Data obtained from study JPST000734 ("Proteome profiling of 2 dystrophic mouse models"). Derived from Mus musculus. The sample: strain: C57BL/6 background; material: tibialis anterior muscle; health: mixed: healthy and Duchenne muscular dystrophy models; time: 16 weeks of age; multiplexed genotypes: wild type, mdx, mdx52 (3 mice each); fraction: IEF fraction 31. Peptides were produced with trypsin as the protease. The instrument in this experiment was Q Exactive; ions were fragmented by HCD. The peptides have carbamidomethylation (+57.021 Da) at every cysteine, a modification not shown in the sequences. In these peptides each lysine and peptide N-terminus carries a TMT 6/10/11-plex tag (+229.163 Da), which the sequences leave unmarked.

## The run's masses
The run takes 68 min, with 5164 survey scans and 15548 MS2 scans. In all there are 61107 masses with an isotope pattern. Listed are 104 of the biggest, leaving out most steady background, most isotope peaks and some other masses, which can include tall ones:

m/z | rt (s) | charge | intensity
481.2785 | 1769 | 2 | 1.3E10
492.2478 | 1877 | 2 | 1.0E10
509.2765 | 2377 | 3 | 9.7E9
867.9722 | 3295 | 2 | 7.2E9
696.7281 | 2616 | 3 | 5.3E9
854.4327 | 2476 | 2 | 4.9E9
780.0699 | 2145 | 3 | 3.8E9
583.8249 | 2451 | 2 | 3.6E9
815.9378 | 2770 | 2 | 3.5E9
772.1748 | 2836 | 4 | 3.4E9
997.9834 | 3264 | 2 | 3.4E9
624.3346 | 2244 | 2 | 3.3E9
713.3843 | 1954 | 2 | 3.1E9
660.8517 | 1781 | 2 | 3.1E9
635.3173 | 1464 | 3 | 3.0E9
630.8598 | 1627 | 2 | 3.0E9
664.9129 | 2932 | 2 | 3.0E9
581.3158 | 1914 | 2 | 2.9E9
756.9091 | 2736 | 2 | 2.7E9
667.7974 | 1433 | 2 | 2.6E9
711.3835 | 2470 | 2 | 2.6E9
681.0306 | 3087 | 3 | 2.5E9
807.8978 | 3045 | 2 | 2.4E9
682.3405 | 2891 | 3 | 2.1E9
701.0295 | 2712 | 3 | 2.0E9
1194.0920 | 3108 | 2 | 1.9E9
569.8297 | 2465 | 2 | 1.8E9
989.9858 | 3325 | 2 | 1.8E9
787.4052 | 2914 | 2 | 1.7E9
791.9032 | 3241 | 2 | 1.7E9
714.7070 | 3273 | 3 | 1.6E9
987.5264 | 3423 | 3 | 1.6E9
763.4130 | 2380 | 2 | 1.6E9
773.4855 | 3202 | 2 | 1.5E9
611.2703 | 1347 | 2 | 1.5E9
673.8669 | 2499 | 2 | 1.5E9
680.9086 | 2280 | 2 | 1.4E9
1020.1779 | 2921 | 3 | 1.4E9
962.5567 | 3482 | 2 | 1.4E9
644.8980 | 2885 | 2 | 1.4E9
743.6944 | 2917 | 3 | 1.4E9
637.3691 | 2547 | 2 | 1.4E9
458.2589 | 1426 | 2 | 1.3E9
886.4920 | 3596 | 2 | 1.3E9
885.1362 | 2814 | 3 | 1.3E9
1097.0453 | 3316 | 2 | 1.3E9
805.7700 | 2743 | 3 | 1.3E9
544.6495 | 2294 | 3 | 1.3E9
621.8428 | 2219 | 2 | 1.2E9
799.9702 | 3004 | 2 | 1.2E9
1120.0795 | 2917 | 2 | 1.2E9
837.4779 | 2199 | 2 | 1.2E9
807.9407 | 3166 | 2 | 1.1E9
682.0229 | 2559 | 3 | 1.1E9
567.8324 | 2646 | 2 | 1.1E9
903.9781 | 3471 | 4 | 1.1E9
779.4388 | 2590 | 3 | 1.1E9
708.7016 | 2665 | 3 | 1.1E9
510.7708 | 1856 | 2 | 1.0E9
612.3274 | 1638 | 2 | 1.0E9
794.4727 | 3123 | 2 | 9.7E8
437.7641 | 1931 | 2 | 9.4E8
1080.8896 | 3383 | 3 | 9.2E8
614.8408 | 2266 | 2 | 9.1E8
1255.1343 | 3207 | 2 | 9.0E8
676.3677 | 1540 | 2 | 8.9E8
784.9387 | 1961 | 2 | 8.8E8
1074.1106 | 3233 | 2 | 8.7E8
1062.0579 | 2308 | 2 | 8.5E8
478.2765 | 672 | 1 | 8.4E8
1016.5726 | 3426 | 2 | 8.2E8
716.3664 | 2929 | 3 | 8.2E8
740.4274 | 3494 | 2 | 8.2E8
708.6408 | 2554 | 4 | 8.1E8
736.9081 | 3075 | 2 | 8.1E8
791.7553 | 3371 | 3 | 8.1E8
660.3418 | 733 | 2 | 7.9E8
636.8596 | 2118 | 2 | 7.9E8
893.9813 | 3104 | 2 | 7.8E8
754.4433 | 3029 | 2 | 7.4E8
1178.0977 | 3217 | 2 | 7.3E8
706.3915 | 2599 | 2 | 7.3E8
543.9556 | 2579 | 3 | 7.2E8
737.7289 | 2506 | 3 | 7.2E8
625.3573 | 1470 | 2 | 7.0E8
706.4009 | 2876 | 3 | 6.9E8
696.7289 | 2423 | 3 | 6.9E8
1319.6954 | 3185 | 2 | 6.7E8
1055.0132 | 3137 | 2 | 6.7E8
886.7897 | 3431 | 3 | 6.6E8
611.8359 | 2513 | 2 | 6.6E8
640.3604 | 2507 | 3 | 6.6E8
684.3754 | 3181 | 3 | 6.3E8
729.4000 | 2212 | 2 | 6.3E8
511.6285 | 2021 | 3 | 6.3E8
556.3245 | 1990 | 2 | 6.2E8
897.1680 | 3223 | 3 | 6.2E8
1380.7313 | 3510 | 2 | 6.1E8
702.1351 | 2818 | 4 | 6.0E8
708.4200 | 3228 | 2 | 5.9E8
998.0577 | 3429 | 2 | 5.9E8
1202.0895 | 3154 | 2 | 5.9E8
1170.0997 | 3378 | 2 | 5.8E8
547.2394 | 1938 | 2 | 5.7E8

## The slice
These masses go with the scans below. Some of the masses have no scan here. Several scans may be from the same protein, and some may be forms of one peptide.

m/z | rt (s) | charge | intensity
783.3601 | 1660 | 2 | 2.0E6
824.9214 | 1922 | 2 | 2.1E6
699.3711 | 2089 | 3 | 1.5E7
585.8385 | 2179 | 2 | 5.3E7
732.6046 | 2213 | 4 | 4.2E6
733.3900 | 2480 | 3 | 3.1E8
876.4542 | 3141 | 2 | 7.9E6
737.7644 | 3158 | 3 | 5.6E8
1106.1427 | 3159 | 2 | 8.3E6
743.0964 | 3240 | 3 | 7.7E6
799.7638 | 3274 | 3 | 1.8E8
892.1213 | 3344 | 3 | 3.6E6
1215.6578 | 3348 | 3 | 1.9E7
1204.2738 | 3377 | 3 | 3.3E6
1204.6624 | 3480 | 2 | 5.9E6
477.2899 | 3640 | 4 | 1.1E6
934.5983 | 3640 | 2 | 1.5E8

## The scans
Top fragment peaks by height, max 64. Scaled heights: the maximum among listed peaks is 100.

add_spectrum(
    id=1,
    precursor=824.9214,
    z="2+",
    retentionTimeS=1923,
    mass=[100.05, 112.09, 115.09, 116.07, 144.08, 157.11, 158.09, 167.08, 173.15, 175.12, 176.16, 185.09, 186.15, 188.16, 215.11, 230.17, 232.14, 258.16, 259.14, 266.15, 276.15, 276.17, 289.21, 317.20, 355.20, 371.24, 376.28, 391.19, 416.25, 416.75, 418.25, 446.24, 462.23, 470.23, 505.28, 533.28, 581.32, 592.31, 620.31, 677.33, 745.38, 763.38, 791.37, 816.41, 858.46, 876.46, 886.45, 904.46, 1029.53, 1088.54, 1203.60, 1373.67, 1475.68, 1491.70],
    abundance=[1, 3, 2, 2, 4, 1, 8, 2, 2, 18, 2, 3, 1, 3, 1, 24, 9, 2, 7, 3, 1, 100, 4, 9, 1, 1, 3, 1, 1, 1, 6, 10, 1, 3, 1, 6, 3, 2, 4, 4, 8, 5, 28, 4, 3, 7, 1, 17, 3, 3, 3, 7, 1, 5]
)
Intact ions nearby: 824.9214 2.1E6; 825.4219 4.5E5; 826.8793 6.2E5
What it could be: {"SESSGNLPSVADTR": "99%"}
Interpreted peaks: 276.17 y2; 791.37 b6; 230.17 intact tag; 175.12 y1; 904.46 b7; 446.24 b2; 317.20 b1; 158.09 y1-NH3; 745.38 y7; 259.14 y2-NH3; 876.46 a7; 1373.67 b12; 418.25 a2; 533.28 b3; 763.38 a6; 289.21 a1; 677.33 b5; 816.41 precursor-NH3^2; 620.31 b4; 858.46 y8; 112.09 imm. R-NH3; 1203.60 y12; 185.09 PS internal; 470.23 PSVAD internal; 1088.54 b9; 1029.53 y10; 592.31 a4; 258.16 y2-H2O; 167.08 PS-H2O internal; 886.45 b7-H2O; 157.11 y1-H2O; 391.19 y3; 355.20 PSVA internal; 462.23 y4; 505.28 a3

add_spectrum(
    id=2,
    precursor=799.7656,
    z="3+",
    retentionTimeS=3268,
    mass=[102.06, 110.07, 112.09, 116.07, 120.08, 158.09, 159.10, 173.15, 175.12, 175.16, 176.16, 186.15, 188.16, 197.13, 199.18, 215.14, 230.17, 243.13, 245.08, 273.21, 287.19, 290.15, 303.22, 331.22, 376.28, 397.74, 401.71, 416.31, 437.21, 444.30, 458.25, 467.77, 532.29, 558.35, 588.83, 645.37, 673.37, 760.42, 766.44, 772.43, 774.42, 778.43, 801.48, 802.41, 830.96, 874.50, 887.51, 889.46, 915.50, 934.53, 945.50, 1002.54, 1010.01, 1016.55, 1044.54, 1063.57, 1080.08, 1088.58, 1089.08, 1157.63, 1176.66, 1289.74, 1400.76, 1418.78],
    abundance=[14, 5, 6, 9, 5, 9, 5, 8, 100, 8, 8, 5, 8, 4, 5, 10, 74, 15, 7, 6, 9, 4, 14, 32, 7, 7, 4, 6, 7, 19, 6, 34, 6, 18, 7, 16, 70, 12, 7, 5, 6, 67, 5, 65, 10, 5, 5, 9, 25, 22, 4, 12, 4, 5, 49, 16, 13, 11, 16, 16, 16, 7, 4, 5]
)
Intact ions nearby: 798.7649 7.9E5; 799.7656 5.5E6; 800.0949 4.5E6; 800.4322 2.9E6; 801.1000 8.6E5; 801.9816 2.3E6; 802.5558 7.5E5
What it could be: {"TLNDELEIIEGM(ox)KFDR": "99%"}
Interpreted peaks: 175.12 y1; 230.17 intact tag; 673.37 b4; 778.43 precursor-CH4SO^3; 802.41 b5; 1044.54 b7; 331.22 b1; 915.50 b6; 934.53 y6-CH4SO; 444.30 b2; 558.35 b3; 1157.63 b8; 1063.57 y7-CH4SO; 1176.66 y8-CH4SO; 645.37 a4; 243.13 EL internal; 303.22 a1; 102.06 imm. E; 215.14 EL-CO internal; 158.09 y1-NH3; 1289.74 y9-CH4SO; 397.74 y4^2; 245.08 DE internal; 437.21 y3; 774.42 a5; 112.09 imm. R-NH3; 416.31 a2; 1016.55 a7; 120.08 imm. F; 887.51 a6; 1418.78 y10-CH4SO; 290.15 y2

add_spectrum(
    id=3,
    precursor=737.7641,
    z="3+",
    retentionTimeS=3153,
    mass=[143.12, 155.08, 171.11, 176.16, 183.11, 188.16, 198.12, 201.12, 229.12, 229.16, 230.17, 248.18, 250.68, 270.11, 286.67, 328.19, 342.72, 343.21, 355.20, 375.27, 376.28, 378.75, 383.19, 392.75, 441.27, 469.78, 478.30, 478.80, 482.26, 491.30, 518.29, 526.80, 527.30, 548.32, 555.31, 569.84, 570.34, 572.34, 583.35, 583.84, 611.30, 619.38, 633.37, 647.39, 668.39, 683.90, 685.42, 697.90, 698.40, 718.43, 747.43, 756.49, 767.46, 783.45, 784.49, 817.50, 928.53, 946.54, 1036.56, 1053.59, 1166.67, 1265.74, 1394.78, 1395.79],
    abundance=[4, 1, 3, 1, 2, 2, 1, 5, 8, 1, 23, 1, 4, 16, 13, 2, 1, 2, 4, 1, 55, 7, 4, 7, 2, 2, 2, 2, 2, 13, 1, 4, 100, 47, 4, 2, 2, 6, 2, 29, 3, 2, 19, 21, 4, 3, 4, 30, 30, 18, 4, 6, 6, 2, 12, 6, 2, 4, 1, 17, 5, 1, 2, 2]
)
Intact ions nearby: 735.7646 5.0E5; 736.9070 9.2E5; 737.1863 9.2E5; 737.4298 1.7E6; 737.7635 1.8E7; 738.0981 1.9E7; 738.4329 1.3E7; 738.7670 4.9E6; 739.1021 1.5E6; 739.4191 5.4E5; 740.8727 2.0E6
What it could be: {"ARDIVPGDIVEVAVGDK": "99%"}
Interpreted peaks: 527.30 b8^2; 376.28 y1; 548.32 y3; 698.40 b11^2 iso1; 697.90 b11^2; 583.84 b9^2; 230.17 intact tag; 647.39 y4; 633.37 b10^2; 718.43 y5; 1053.59 b8; 270.11 PGD internal; 491.30 y2; 286.67 b3^2; 784.49 b5; 229.12 DI internal; 392.75 b5^2; 817.50 y6; 767.46 b5-NH3; 572.34 b3; 756.49 a5; 201.12 DI-CO internal; 1166.67 b9; 143.12 VA-CO internal; 668.39 b4-NH3; 685.42 b4; 946.54 y7; 747.43 b12^2; 383.19 PGDI internal; 555.31 b3-NH3; 171.11 VA internal; 611.30 PGDIVE internal; 1395.79 b11 iso1; 343.21 b4^2; 1394.78 b11; 441.27 b6^2; 469.78 b7^2; 482.26 PGDIV internal; 328.19 DIV internal; 928.53 y7-H2O; 155.08 PG internal; 1036.56 b8-NH3; 229.16 b2^2; 1265.74 b10; 518.29 b8-H2O^2

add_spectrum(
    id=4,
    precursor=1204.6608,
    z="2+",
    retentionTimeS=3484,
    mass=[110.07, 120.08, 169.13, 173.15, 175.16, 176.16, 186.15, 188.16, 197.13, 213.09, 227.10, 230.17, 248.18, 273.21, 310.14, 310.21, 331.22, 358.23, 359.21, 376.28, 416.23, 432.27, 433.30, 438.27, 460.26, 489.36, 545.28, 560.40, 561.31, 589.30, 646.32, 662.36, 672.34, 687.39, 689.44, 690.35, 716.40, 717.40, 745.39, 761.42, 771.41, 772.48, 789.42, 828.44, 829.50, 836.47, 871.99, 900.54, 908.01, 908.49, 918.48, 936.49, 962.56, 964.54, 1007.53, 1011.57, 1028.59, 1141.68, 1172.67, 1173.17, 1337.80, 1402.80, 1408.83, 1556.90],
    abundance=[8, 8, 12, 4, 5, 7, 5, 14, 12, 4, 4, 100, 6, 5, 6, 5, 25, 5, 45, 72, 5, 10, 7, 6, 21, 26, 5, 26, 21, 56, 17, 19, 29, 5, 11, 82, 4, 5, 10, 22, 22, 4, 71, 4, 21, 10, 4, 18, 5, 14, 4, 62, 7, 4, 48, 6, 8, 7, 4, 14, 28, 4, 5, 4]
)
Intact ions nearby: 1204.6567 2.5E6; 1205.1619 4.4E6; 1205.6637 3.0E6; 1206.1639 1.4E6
What it could be: {"ETETVFAPVIQAGM(ox)EALK": "99%"}
Interpreted peaks: 230.17 intact tag; 690.35 b4; 376.28 y1; 789.42 b5; 936.49 b6; 589.30 b3; 1007.53 b7; 359.21 b1; 672.34 b4-H2O; 1337.80 y11-CH4SO; 560.40 y3; 489.36 y2; 331.22 a1; 761.42 a5; 771.41 b5-H2O; 829.50 y6-CH4SO; 561.31 a3; 460.26 b2; 662.36 a4; 900.54 y7-CH4SO; 908.49 a6; 169.13 PV-CO internal; 197.13 PV internal; 689.44 y4; 432.27 a2; 836.47 y5; 1028.59 y8-CH4SO; 120.08 imm. F; 1141.68 y9-CH4SO; 438.27 PVIQ internal; 310.21 PVI internal; 1408.83 y12-CH4SO; 964.54 y7; 772.48 y5-CH4SO; 1172.67 precursor-CH4SO^2; 918.48 b6-H2O

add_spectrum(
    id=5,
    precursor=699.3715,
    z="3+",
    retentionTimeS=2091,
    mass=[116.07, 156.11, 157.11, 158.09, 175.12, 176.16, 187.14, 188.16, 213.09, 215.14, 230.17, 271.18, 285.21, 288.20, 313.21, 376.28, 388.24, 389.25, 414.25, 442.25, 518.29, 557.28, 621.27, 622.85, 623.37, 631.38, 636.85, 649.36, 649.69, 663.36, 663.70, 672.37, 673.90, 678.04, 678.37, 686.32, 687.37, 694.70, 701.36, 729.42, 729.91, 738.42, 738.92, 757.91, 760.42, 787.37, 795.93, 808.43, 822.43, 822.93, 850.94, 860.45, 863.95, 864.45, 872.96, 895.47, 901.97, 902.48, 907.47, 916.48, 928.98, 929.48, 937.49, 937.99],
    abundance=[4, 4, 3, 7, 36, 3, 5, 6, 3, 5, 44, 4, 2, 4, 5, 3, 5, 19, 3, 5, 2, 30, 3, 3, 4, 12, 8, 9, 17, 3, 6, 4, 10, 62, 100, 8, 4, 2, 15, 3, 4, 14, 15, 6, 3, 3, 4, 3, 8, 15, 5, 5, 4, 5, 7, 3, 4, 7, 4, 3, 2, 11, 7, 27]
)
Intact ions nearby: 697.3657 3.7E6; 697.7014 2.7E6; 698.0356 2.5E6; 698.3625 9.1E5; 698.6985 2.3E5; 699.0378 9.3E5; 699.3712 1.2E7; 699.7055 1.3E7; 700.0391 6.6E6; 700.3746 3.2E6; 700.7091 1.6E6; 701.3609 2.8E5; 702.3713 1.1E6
What it could be: {"M(ox)EDETQKELETLR": "99%"}
Interpreted peaks: 678.37 precursor-CH4SO^3 iso1; 678.04 precursor-CH4SO^3; 230.17 intact tag; 175.12 y1; 557.28 b3-CH4SO; 389.25 y3; 738.92 y10^2 iso1; 738.42 y10^2; 631.38 y5; 673.90 y9^2; 686.32 b4-CH4SO; 158.09 y1-NH3; 442.25 b2-CH4SO; 860.45 y12^2; 288.20 y2; 271.18 y2-NH3; 623.37 y8^2; 795.93 y11^2; 729.91 y10-NH3^2; 729.42 y10-H2O^2; 760.42 y6; 157.11 y1-H2O; 787.37 b5-CH4SO; 621.27 b3; 518.29 y4

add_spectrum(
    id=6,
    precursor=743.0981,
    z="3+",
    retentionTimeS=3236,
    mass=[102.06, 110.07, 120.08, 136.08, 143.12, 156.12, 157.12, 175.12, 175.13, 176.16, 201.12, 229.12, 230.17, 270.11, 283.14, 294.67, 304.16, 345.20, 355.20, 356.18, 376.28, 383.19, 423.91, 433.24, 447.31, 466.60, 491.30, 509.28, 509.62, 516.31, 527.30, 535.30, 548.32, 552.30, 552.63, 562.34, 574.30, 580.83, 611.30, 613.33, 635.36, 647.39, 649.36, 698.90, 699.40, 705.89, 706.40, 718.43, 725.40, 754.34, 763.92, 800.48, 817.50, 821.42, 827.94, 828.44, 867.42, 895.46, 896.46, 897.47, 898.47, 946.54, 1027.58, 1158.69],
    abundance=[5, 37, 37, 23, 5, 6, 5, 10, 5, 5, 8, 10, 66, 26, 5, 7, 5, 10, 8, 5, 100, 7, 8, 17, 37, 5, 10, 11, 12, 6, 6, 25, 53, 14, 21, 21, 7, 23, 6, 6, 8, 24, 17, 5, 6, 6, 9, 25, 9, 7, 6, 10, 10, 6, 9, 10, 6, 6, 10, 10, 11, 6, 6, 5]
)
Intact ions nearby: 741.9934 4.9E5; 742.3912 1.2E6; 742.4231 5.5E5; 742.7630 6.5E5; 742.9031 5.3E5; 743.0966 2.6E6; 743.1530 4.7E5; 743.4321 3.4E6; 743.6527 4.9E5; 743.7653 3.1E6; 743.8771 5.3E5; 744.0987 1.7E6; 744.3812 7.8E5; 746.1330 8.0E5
What it could be: unassigned

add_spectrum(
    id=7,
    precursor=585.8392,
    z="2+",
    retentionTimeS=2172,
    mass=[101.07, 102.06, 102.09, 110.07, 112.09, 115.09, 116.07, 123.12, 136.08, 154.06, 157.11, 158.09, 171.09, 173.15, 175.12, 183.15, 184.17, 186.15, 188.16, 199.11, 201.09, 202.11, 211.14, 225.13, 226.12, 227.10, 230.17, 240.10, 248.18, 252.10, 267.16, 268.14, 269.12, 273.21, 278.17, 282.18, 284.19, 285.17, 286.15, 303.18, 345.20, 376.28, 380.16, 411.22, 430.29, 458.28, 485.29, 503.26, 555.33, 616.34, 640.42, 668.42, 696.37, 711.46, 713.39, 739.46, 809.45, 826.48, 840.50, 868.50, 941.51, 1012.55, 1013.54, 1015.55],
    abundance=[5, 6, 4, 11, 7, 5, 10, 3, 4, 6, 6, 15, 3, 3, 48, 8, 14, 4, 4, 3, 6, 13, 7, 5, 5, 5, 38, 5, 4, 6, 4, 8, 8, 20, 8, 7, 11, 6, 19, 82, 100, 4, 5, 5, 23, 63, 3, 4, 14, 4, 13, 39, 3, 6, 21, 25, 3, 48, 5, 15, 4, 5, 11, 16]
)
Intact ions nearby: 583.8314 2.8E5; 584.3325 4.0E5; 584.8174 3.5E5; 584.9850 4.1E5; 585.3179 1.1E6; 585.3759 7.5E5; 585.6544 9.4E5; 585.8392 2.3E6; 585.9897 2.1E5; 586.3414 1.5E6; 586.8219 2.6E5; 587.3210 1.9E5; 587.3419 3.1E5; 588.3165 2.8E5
What it could be: {"DLPLAEQR": "99%"}
Interpreted peaks: 345.20 b1; 303.18 y2; 458.28 b2; 826.48 y7; 175.12 y1; 668.42 b4; 230.17 intact tag; 739.46 b5; 430.29 a2; 713.39 y6; 286.15 y2-NH3; 868.50 b6; 158.09 y1-NH3; 555.33 b3; 640.42 a4; 183.15 LP-CO internal; 112.09 imm. R-NH3; 211.14 LP internal; 282.18 PLA internal; 285.17 y2-H2O; 102.06 imm. E; 157.11 y1-H2O; 711.46 a5; 201.09 AE internal; 101.07 imm. Q; 411.22 PLAE internal; 840.50 a6; 616.34 y5; 503.26 y4; 809.45 y7-NH3; 696.37 y6-NH3

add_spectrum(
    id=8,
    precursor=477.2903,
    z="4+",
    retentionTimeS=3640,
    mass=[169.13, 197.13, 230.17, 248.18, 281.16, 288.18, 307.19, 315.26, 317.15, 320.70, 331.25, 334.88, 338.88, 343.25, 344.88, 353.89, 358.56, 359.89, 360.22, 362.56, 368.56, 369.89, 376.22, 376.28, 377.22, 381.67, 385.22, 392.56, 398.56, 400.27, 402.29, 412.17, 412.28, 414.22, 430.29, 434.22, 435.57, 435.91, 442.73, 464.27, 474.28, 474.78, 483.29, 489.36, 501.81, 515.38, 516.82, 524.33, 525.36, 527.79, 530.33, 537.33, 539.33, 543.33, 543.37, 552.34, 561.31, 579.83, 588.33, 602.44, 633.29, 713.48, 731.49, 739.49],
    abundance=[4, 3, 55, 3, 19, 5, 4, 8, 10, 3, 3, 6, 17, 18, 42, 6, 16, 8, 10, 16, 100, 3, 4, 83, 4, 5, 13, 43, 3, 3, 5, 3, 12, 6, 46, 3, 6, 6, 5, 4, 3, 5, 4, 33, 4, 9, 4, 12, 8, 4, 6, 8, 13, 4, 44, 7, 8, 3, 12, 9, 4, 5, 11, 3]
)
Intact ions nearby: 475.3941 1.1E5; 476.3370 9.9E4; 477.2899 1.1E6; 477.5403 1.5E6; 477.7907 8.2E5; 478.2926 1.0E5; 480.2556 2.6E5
What it could be: {"ISLPVIGLDELLK + a calcium ion in place of two protons (+37.947 Da) (site open)": "90%"}
Interpreted peaks: 376.28 y1; 230.17 intact tag; 430.29 b2; 543.37 b3; 489.36 y2; 343.25 b1; 385.22 y4^2; 412.28 b2-H2O; 602.44 y3; 515.38 a3; 525.36 b3-H2O; 315.26 a1; 442.73 y5^2; 402.29 a2; 376.22 y4-H2O^2; 527.79 y7^2; 434.22 y5-NH3^2; 739.49 b5

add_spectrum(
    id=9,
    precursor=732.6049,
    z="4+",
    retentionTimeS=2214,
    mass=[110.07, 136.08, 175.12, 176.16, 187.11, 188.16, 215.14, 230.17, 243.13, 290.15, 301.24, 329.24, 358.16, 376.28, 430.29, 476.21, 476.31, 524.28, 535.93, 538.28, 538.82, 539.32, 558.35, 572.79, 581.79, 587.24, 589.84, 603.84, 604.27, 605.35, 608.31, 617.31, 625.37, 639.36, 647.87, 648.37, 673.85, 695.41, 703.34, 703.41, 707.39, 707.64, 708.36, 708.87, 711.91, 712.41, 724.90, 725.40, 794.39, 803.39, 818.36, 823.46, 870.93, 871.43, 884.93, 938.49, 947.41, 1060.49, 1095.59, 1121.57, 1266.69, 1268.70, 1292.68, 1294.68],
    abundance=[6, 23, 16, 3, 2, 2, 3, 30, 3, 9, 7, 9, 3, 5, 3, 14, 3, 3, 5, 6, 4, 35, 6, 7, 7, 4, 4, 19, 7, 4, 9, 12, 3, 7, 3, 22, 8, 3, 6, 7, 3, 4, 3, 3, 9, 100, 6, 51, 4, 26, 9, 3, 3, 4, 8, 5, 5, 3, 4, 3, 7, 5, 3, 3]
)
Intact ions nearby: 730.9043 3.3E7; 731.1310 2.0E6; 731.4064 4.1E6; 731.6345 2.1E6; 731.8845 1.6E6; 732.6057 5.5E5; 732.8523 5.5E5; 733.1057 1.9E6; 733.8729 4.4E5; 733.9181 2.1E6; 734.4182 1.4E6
What it could be: {"TVQHQDHSALSGDYVIEDVQGEDR": "98%"}
Interpreted peaks: 230.17 intact tag; 803.39 b13^2; 136.08 imm. Y; 175.12 y1; 476.21 y4; 617.31 b9^2; 290.15 y2; 608.31 b9-H2O^2; 818.36 y7; 884.93 b14^2; 673.85 b10^2; 572.79 b8-H2O^2; 581.79 b8^2; 604.27 y5; 558.35 b3; 703.34 y6; 110.07 imm. H; 538.28 b7^2; 947.41 y8; 938.49 b6; 535.93 b13^3; 794.39 b13-H2O^2; 587.24 y5-NH3; 708.87 b11-H2O^2 iso1; 358.16 IED internal; 823.46 b5; 708.36 b11-H2O^2; 695.41 b4; 1060.49 y9; 430.29 b2

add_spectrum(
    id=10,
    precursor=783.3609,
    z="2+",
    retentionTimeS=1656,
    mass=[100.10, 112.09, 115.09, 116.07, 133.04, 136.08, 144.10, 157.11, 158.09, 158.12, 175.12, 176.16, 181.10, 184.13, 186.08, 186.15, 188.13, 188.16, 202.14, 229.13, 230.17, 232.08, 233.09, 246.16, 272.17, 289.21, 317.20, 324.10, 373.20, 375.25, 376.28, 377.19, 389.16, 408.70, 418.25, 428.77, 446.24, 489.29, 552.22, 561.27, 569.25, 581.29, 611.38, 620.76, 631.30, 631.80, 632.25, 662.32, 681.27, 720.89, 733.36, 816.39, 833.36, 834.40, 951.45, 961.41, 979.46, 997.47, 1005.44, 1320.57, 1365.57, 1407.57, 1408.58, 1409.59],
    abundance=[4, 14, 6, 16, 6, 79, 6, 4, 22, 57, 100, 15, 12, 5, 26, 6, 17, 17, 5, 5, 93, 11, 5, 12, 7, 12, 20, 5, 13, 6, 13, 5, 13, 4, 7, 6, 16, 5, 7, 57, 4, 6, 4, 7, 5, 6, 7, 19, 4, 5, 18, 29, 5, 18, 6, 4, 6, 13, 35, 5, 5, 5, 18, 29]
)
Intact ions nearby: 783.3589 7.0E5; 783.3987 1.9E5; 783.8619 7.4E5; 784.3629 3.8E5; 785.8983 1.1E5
What it could be: {"SEDTATYYCAR": "99%"}
Interpreted peaks: 175.12 y1; 230.17 intact tag; 136.08 imm. Y; 561.27 b3; 1005.44 y8; 816.39 b6-H2O; 158.09 y1-NH3; 317.20 b1; 662.32 b4; 733.36 b5; 834.40 b6; 446.24 b2; 112.09 imm. R-NH3; 997.47 b7; 389.16 y3-NH3; 246.16 y2; 289.21 a1; 232.08 CA internal; 418.25 a2; 552.22 y4-NH3; 133.04 imm. C(cam); 979.46 b7-H2O; 324.10 YC internal; 229.13 y2-NH3; 833.36 y6; 1320.57 b9; 569.25 y4; 157.11 y1-H2O

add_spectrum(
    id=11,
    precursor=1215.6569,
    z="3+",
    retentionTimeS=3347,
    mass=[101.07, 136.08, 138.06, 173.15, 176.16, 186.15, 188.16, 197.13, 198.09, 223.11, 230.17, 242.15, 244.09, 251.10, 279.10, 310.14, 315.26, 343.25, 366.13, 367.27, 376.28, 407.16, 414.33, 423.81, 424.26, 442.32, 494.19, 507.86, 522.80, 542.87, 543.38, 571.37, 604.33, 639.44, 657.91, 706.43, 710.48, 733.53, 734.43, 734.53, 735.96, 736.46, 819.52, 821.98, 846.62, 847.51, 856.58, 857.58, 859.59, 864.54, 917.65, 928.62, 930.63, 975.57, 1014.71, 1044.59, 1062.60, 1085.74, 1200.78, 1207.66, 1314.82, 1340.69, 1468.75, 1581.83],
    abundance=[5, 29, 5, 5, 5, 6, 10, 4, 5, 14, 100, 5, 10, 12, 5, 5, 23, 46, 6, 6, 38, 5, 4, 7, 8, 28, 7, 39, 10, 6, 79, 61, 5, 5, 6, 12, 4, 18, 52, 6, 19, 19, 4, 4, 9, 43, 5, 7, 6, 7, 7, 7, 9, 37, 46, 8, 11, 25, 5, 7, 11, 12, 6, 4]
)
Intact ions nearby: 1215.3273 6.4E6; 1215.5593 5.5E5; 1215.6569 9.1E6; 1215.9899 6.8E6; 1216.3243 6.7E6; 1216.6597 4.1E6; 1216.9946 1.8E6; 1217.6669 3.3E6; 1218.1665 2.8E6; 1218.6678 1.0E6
What it could be: {"IVEYLQSYDEITAM(ox)TGDGVNDAPALKK": "99%"}
Interpreted peaks: 230.17 intact tag; 543.38 y6^2; 571.37 b3; 734.43 b4; 1014.71 y5; 343.25 b1; 847.51 b5; 507.86 y5^2; 376.28 y1; 975.57 b6; 136.08 imm. Y; 442.32 b2; 1085.74 y6; 315.26 a1; 736.46 y10^2 iso1; 735.96 y10^2; 733.53 y2; 223.11 SY-CO internal; 1340.69 b9; 706.43 a4; 251.10 SY internal; 1314.82 y8; 1062.60 b7; 846.62 y3; 1044.59 b7-H2O; 917.65 y4; 423.81 y3^2; 494.19 QSYD internal; 1207.66 b8-H2O; 657.91 y8^2; 367.27 y2^2; 366.13 SYD internal; 1200.78 y7; 639.44 PALK internal; 242.15 LQ internal; 101.07 imm. Q; 279.10 YD internal; 821.98 y12^2; 414.33 a2; 819.52 a5

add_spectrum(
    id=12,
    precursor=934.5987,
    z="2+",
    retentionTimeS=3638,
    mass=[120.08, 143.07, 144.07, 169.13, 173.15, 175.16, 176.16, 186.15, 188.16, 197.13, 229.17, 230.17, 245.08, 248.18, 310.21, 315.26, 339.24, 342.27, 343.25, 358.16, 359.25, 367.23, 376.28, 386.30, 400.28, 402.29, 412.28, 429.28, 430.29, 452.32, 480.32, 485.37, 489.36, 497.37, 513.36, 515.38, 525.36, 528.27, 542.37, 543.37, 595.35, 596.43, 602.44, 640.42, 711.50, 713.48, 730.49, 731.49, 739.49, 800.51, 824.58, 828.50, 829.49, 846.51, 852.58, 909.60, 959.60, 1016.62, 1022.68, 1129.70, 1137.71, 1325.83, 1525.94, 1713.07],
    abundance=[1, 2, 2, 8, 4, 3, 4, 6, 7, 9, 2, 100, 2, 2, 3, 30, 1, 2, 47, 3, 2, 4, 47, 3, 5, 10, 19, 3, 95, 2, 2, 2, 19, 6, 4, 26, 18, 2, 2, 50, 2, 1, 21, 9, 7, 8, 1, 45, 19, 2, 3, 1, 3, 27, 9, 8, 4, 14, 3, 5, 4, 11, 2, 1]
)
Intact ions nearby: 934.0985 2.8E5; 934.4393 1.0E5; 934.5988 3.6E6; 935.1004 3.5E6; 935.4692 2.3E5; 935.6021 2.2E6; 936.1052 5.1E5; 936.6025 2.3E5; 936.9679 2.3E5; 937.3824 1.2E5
Relative to scan 8, this peptide measures about 37.95 Da lighter. Shared peaks include scan 8's b1, b2, b3, b5, y1, y2 and y3.
What it could be: {"ISLPVIGLDELLK": "99%"}
Interpreted peaks: 230.17 intact tag; 430.29 b2; 543.37 b3; 376.28 y1; 343.25 b1; 731.49 y4; 315.26 a1; 846.51 y5; 515.38 a3; 602.44 y3; 489.36 y2; 412.28 b2-H2O; 739.49 b5; 525.36 b3-H2O; 1016.62 y7; 1325.83 y10; 402.29 a2; 852.58 b6; 197.13 PV internal; 640.42 b4; 909.60 b7; 169.13 PV-CO internal; 713.48 y4-H2O; 711.50 a5; 1129.70 y8; 1137.71 b9; 367.23 PVIG internal; 959.60 y6; 829.49 y5-NH3; 1022.68 b8; 310.21 LPV internal; 824.58 a6; 358.16 LDE internal; 245.08 DE internal; 1525.94 y12; 595.35 PVIGLD internal; 359.25 y1-NH3; 480.32 PVIGL internal; 828.50 y5-H2O

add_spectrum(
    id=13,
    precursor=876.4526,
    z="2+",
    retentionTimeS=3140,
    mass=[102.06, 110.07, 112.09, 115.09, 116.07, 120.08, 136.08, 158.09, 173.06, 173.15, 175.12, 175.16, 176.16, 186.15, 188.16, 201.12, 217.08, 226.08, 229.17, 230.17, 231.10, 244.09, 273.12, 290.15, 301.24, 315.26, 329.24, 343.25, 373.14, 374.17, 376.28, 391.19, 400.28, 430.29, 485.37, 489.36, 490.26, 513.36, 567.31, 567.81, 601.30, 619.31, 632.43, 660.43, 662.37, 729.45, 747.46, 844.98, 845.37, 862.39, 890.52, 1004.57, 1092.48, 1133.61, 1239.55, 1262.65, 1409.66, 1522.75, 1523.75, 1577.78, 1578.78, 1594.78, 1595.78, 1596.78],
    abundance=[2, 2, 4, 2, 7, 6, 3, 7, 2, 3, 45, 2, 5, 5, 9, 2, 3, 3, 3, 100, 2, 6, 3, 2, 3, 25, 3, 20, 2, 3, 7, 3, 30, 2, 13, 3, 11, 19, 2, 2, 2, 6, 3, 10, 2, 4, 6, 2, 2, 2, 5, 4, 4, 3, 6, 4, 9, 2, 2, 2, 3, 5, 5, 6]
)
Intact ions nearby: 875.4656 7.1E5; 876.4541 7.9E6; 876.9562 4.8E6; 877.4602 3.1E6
What it could be: {"IGIFSE(me)NEEVTDR": "90%"}
Interpreted peaks: 230.17 intact tag; 175.12 y1; 400.28 b2; 315.26 a1; 343.25 b1; 513.36 b3; 485.37 a3; 490.26 y4; 660.43 b4; 1409.66 y12; 158.09 y1-NH3; 619.31 y5; 747.46 b5; 1239.55 y10; 120.08 imm. F; 244.09 NE internal; 890.52 b6; 1004.57 b7; 1262.65 b9; 1092.48 y9; 112.09 imm. R-NH3; 729.45 b5-H2O; 273.12 y2-NH3; 391.19 y3; 1133.61 b8; 374.17 y3-NH3; 632.43 a4; 226.08 NE-H2O internal; 1578.78 b12 iso1; 217.08 TD internal; 102.06 imm. E; 373.14 NEE internal; 1577.78 b12; 290.15 y2; 231.10 SE(me) internal; 201.12 VT internal; 601.30 y5-H2O; 845.37 y7-NH3; 862.39 y7

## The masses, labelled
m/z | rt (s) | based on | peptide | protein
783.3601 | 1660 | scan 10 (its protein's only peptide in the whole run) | SEDTATYYCAR | Ighv5-16 (rests on one peptide)
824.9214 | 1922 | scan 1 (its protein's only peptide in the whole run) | SESSGNLPSVADTR | Akap1 (rests on one peptide)
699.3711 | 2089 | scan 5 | M(ox)EDETQKELETLR | Pitpnb
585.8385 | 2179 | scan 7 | DLPLAEQR | Atp2a1
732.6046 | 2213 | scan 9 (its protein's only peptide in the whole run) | TVQHQDHSALSGDYVIEDVQGEDR | Mettl13 (rests on one peptide)
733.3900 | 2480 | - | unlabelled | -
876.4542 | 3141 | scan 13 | IGIFSE(me)NEEVTDR | Atp2a1
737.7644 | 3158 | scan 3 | ARDIVPGDIVEVAVGDK | Atp2a1 (or a close relative)
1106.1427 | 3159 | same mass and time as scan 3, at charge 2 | ARDIVPGDIVEVAVGDK | Atp2a1 (or a close relative)
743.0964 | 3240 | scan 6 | unlabelled | -
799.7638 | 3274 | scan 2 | TLNDELEIIEGM(ox)KFDR | Hspd1
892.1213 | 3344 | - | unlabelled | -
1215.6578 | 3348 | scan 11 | IVEYLQSYDEITAM(ox)TGDGVNDAPALKK | Atp2a1
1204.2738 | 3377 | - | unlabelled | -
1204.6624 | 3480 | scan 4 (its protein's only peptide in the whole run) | ETETVFAPVIQAGM(ox)EALK | Sec24c (rests on one peptide)
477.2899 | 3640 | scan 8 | ISLPVIGLDELLK + a calcium ion in place of two protons (+37.947 Da) (site open) | Atp2a1
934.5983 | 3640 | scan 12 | ISLPVIGLDELLK | Atp2a1

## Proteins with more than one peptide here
- Scans 3, 7, 8, 11, 12 and 13: 5 peptides of Sarcoplasmic/endoplasmic reticulum calcium ATPase 1 (Atp2a1, Q8R429). These scans cover residues 142-158, 639-651, 660-667, 687-713 and 973-985 of its 994 residues. 1 of the peptides could also come from a close relative.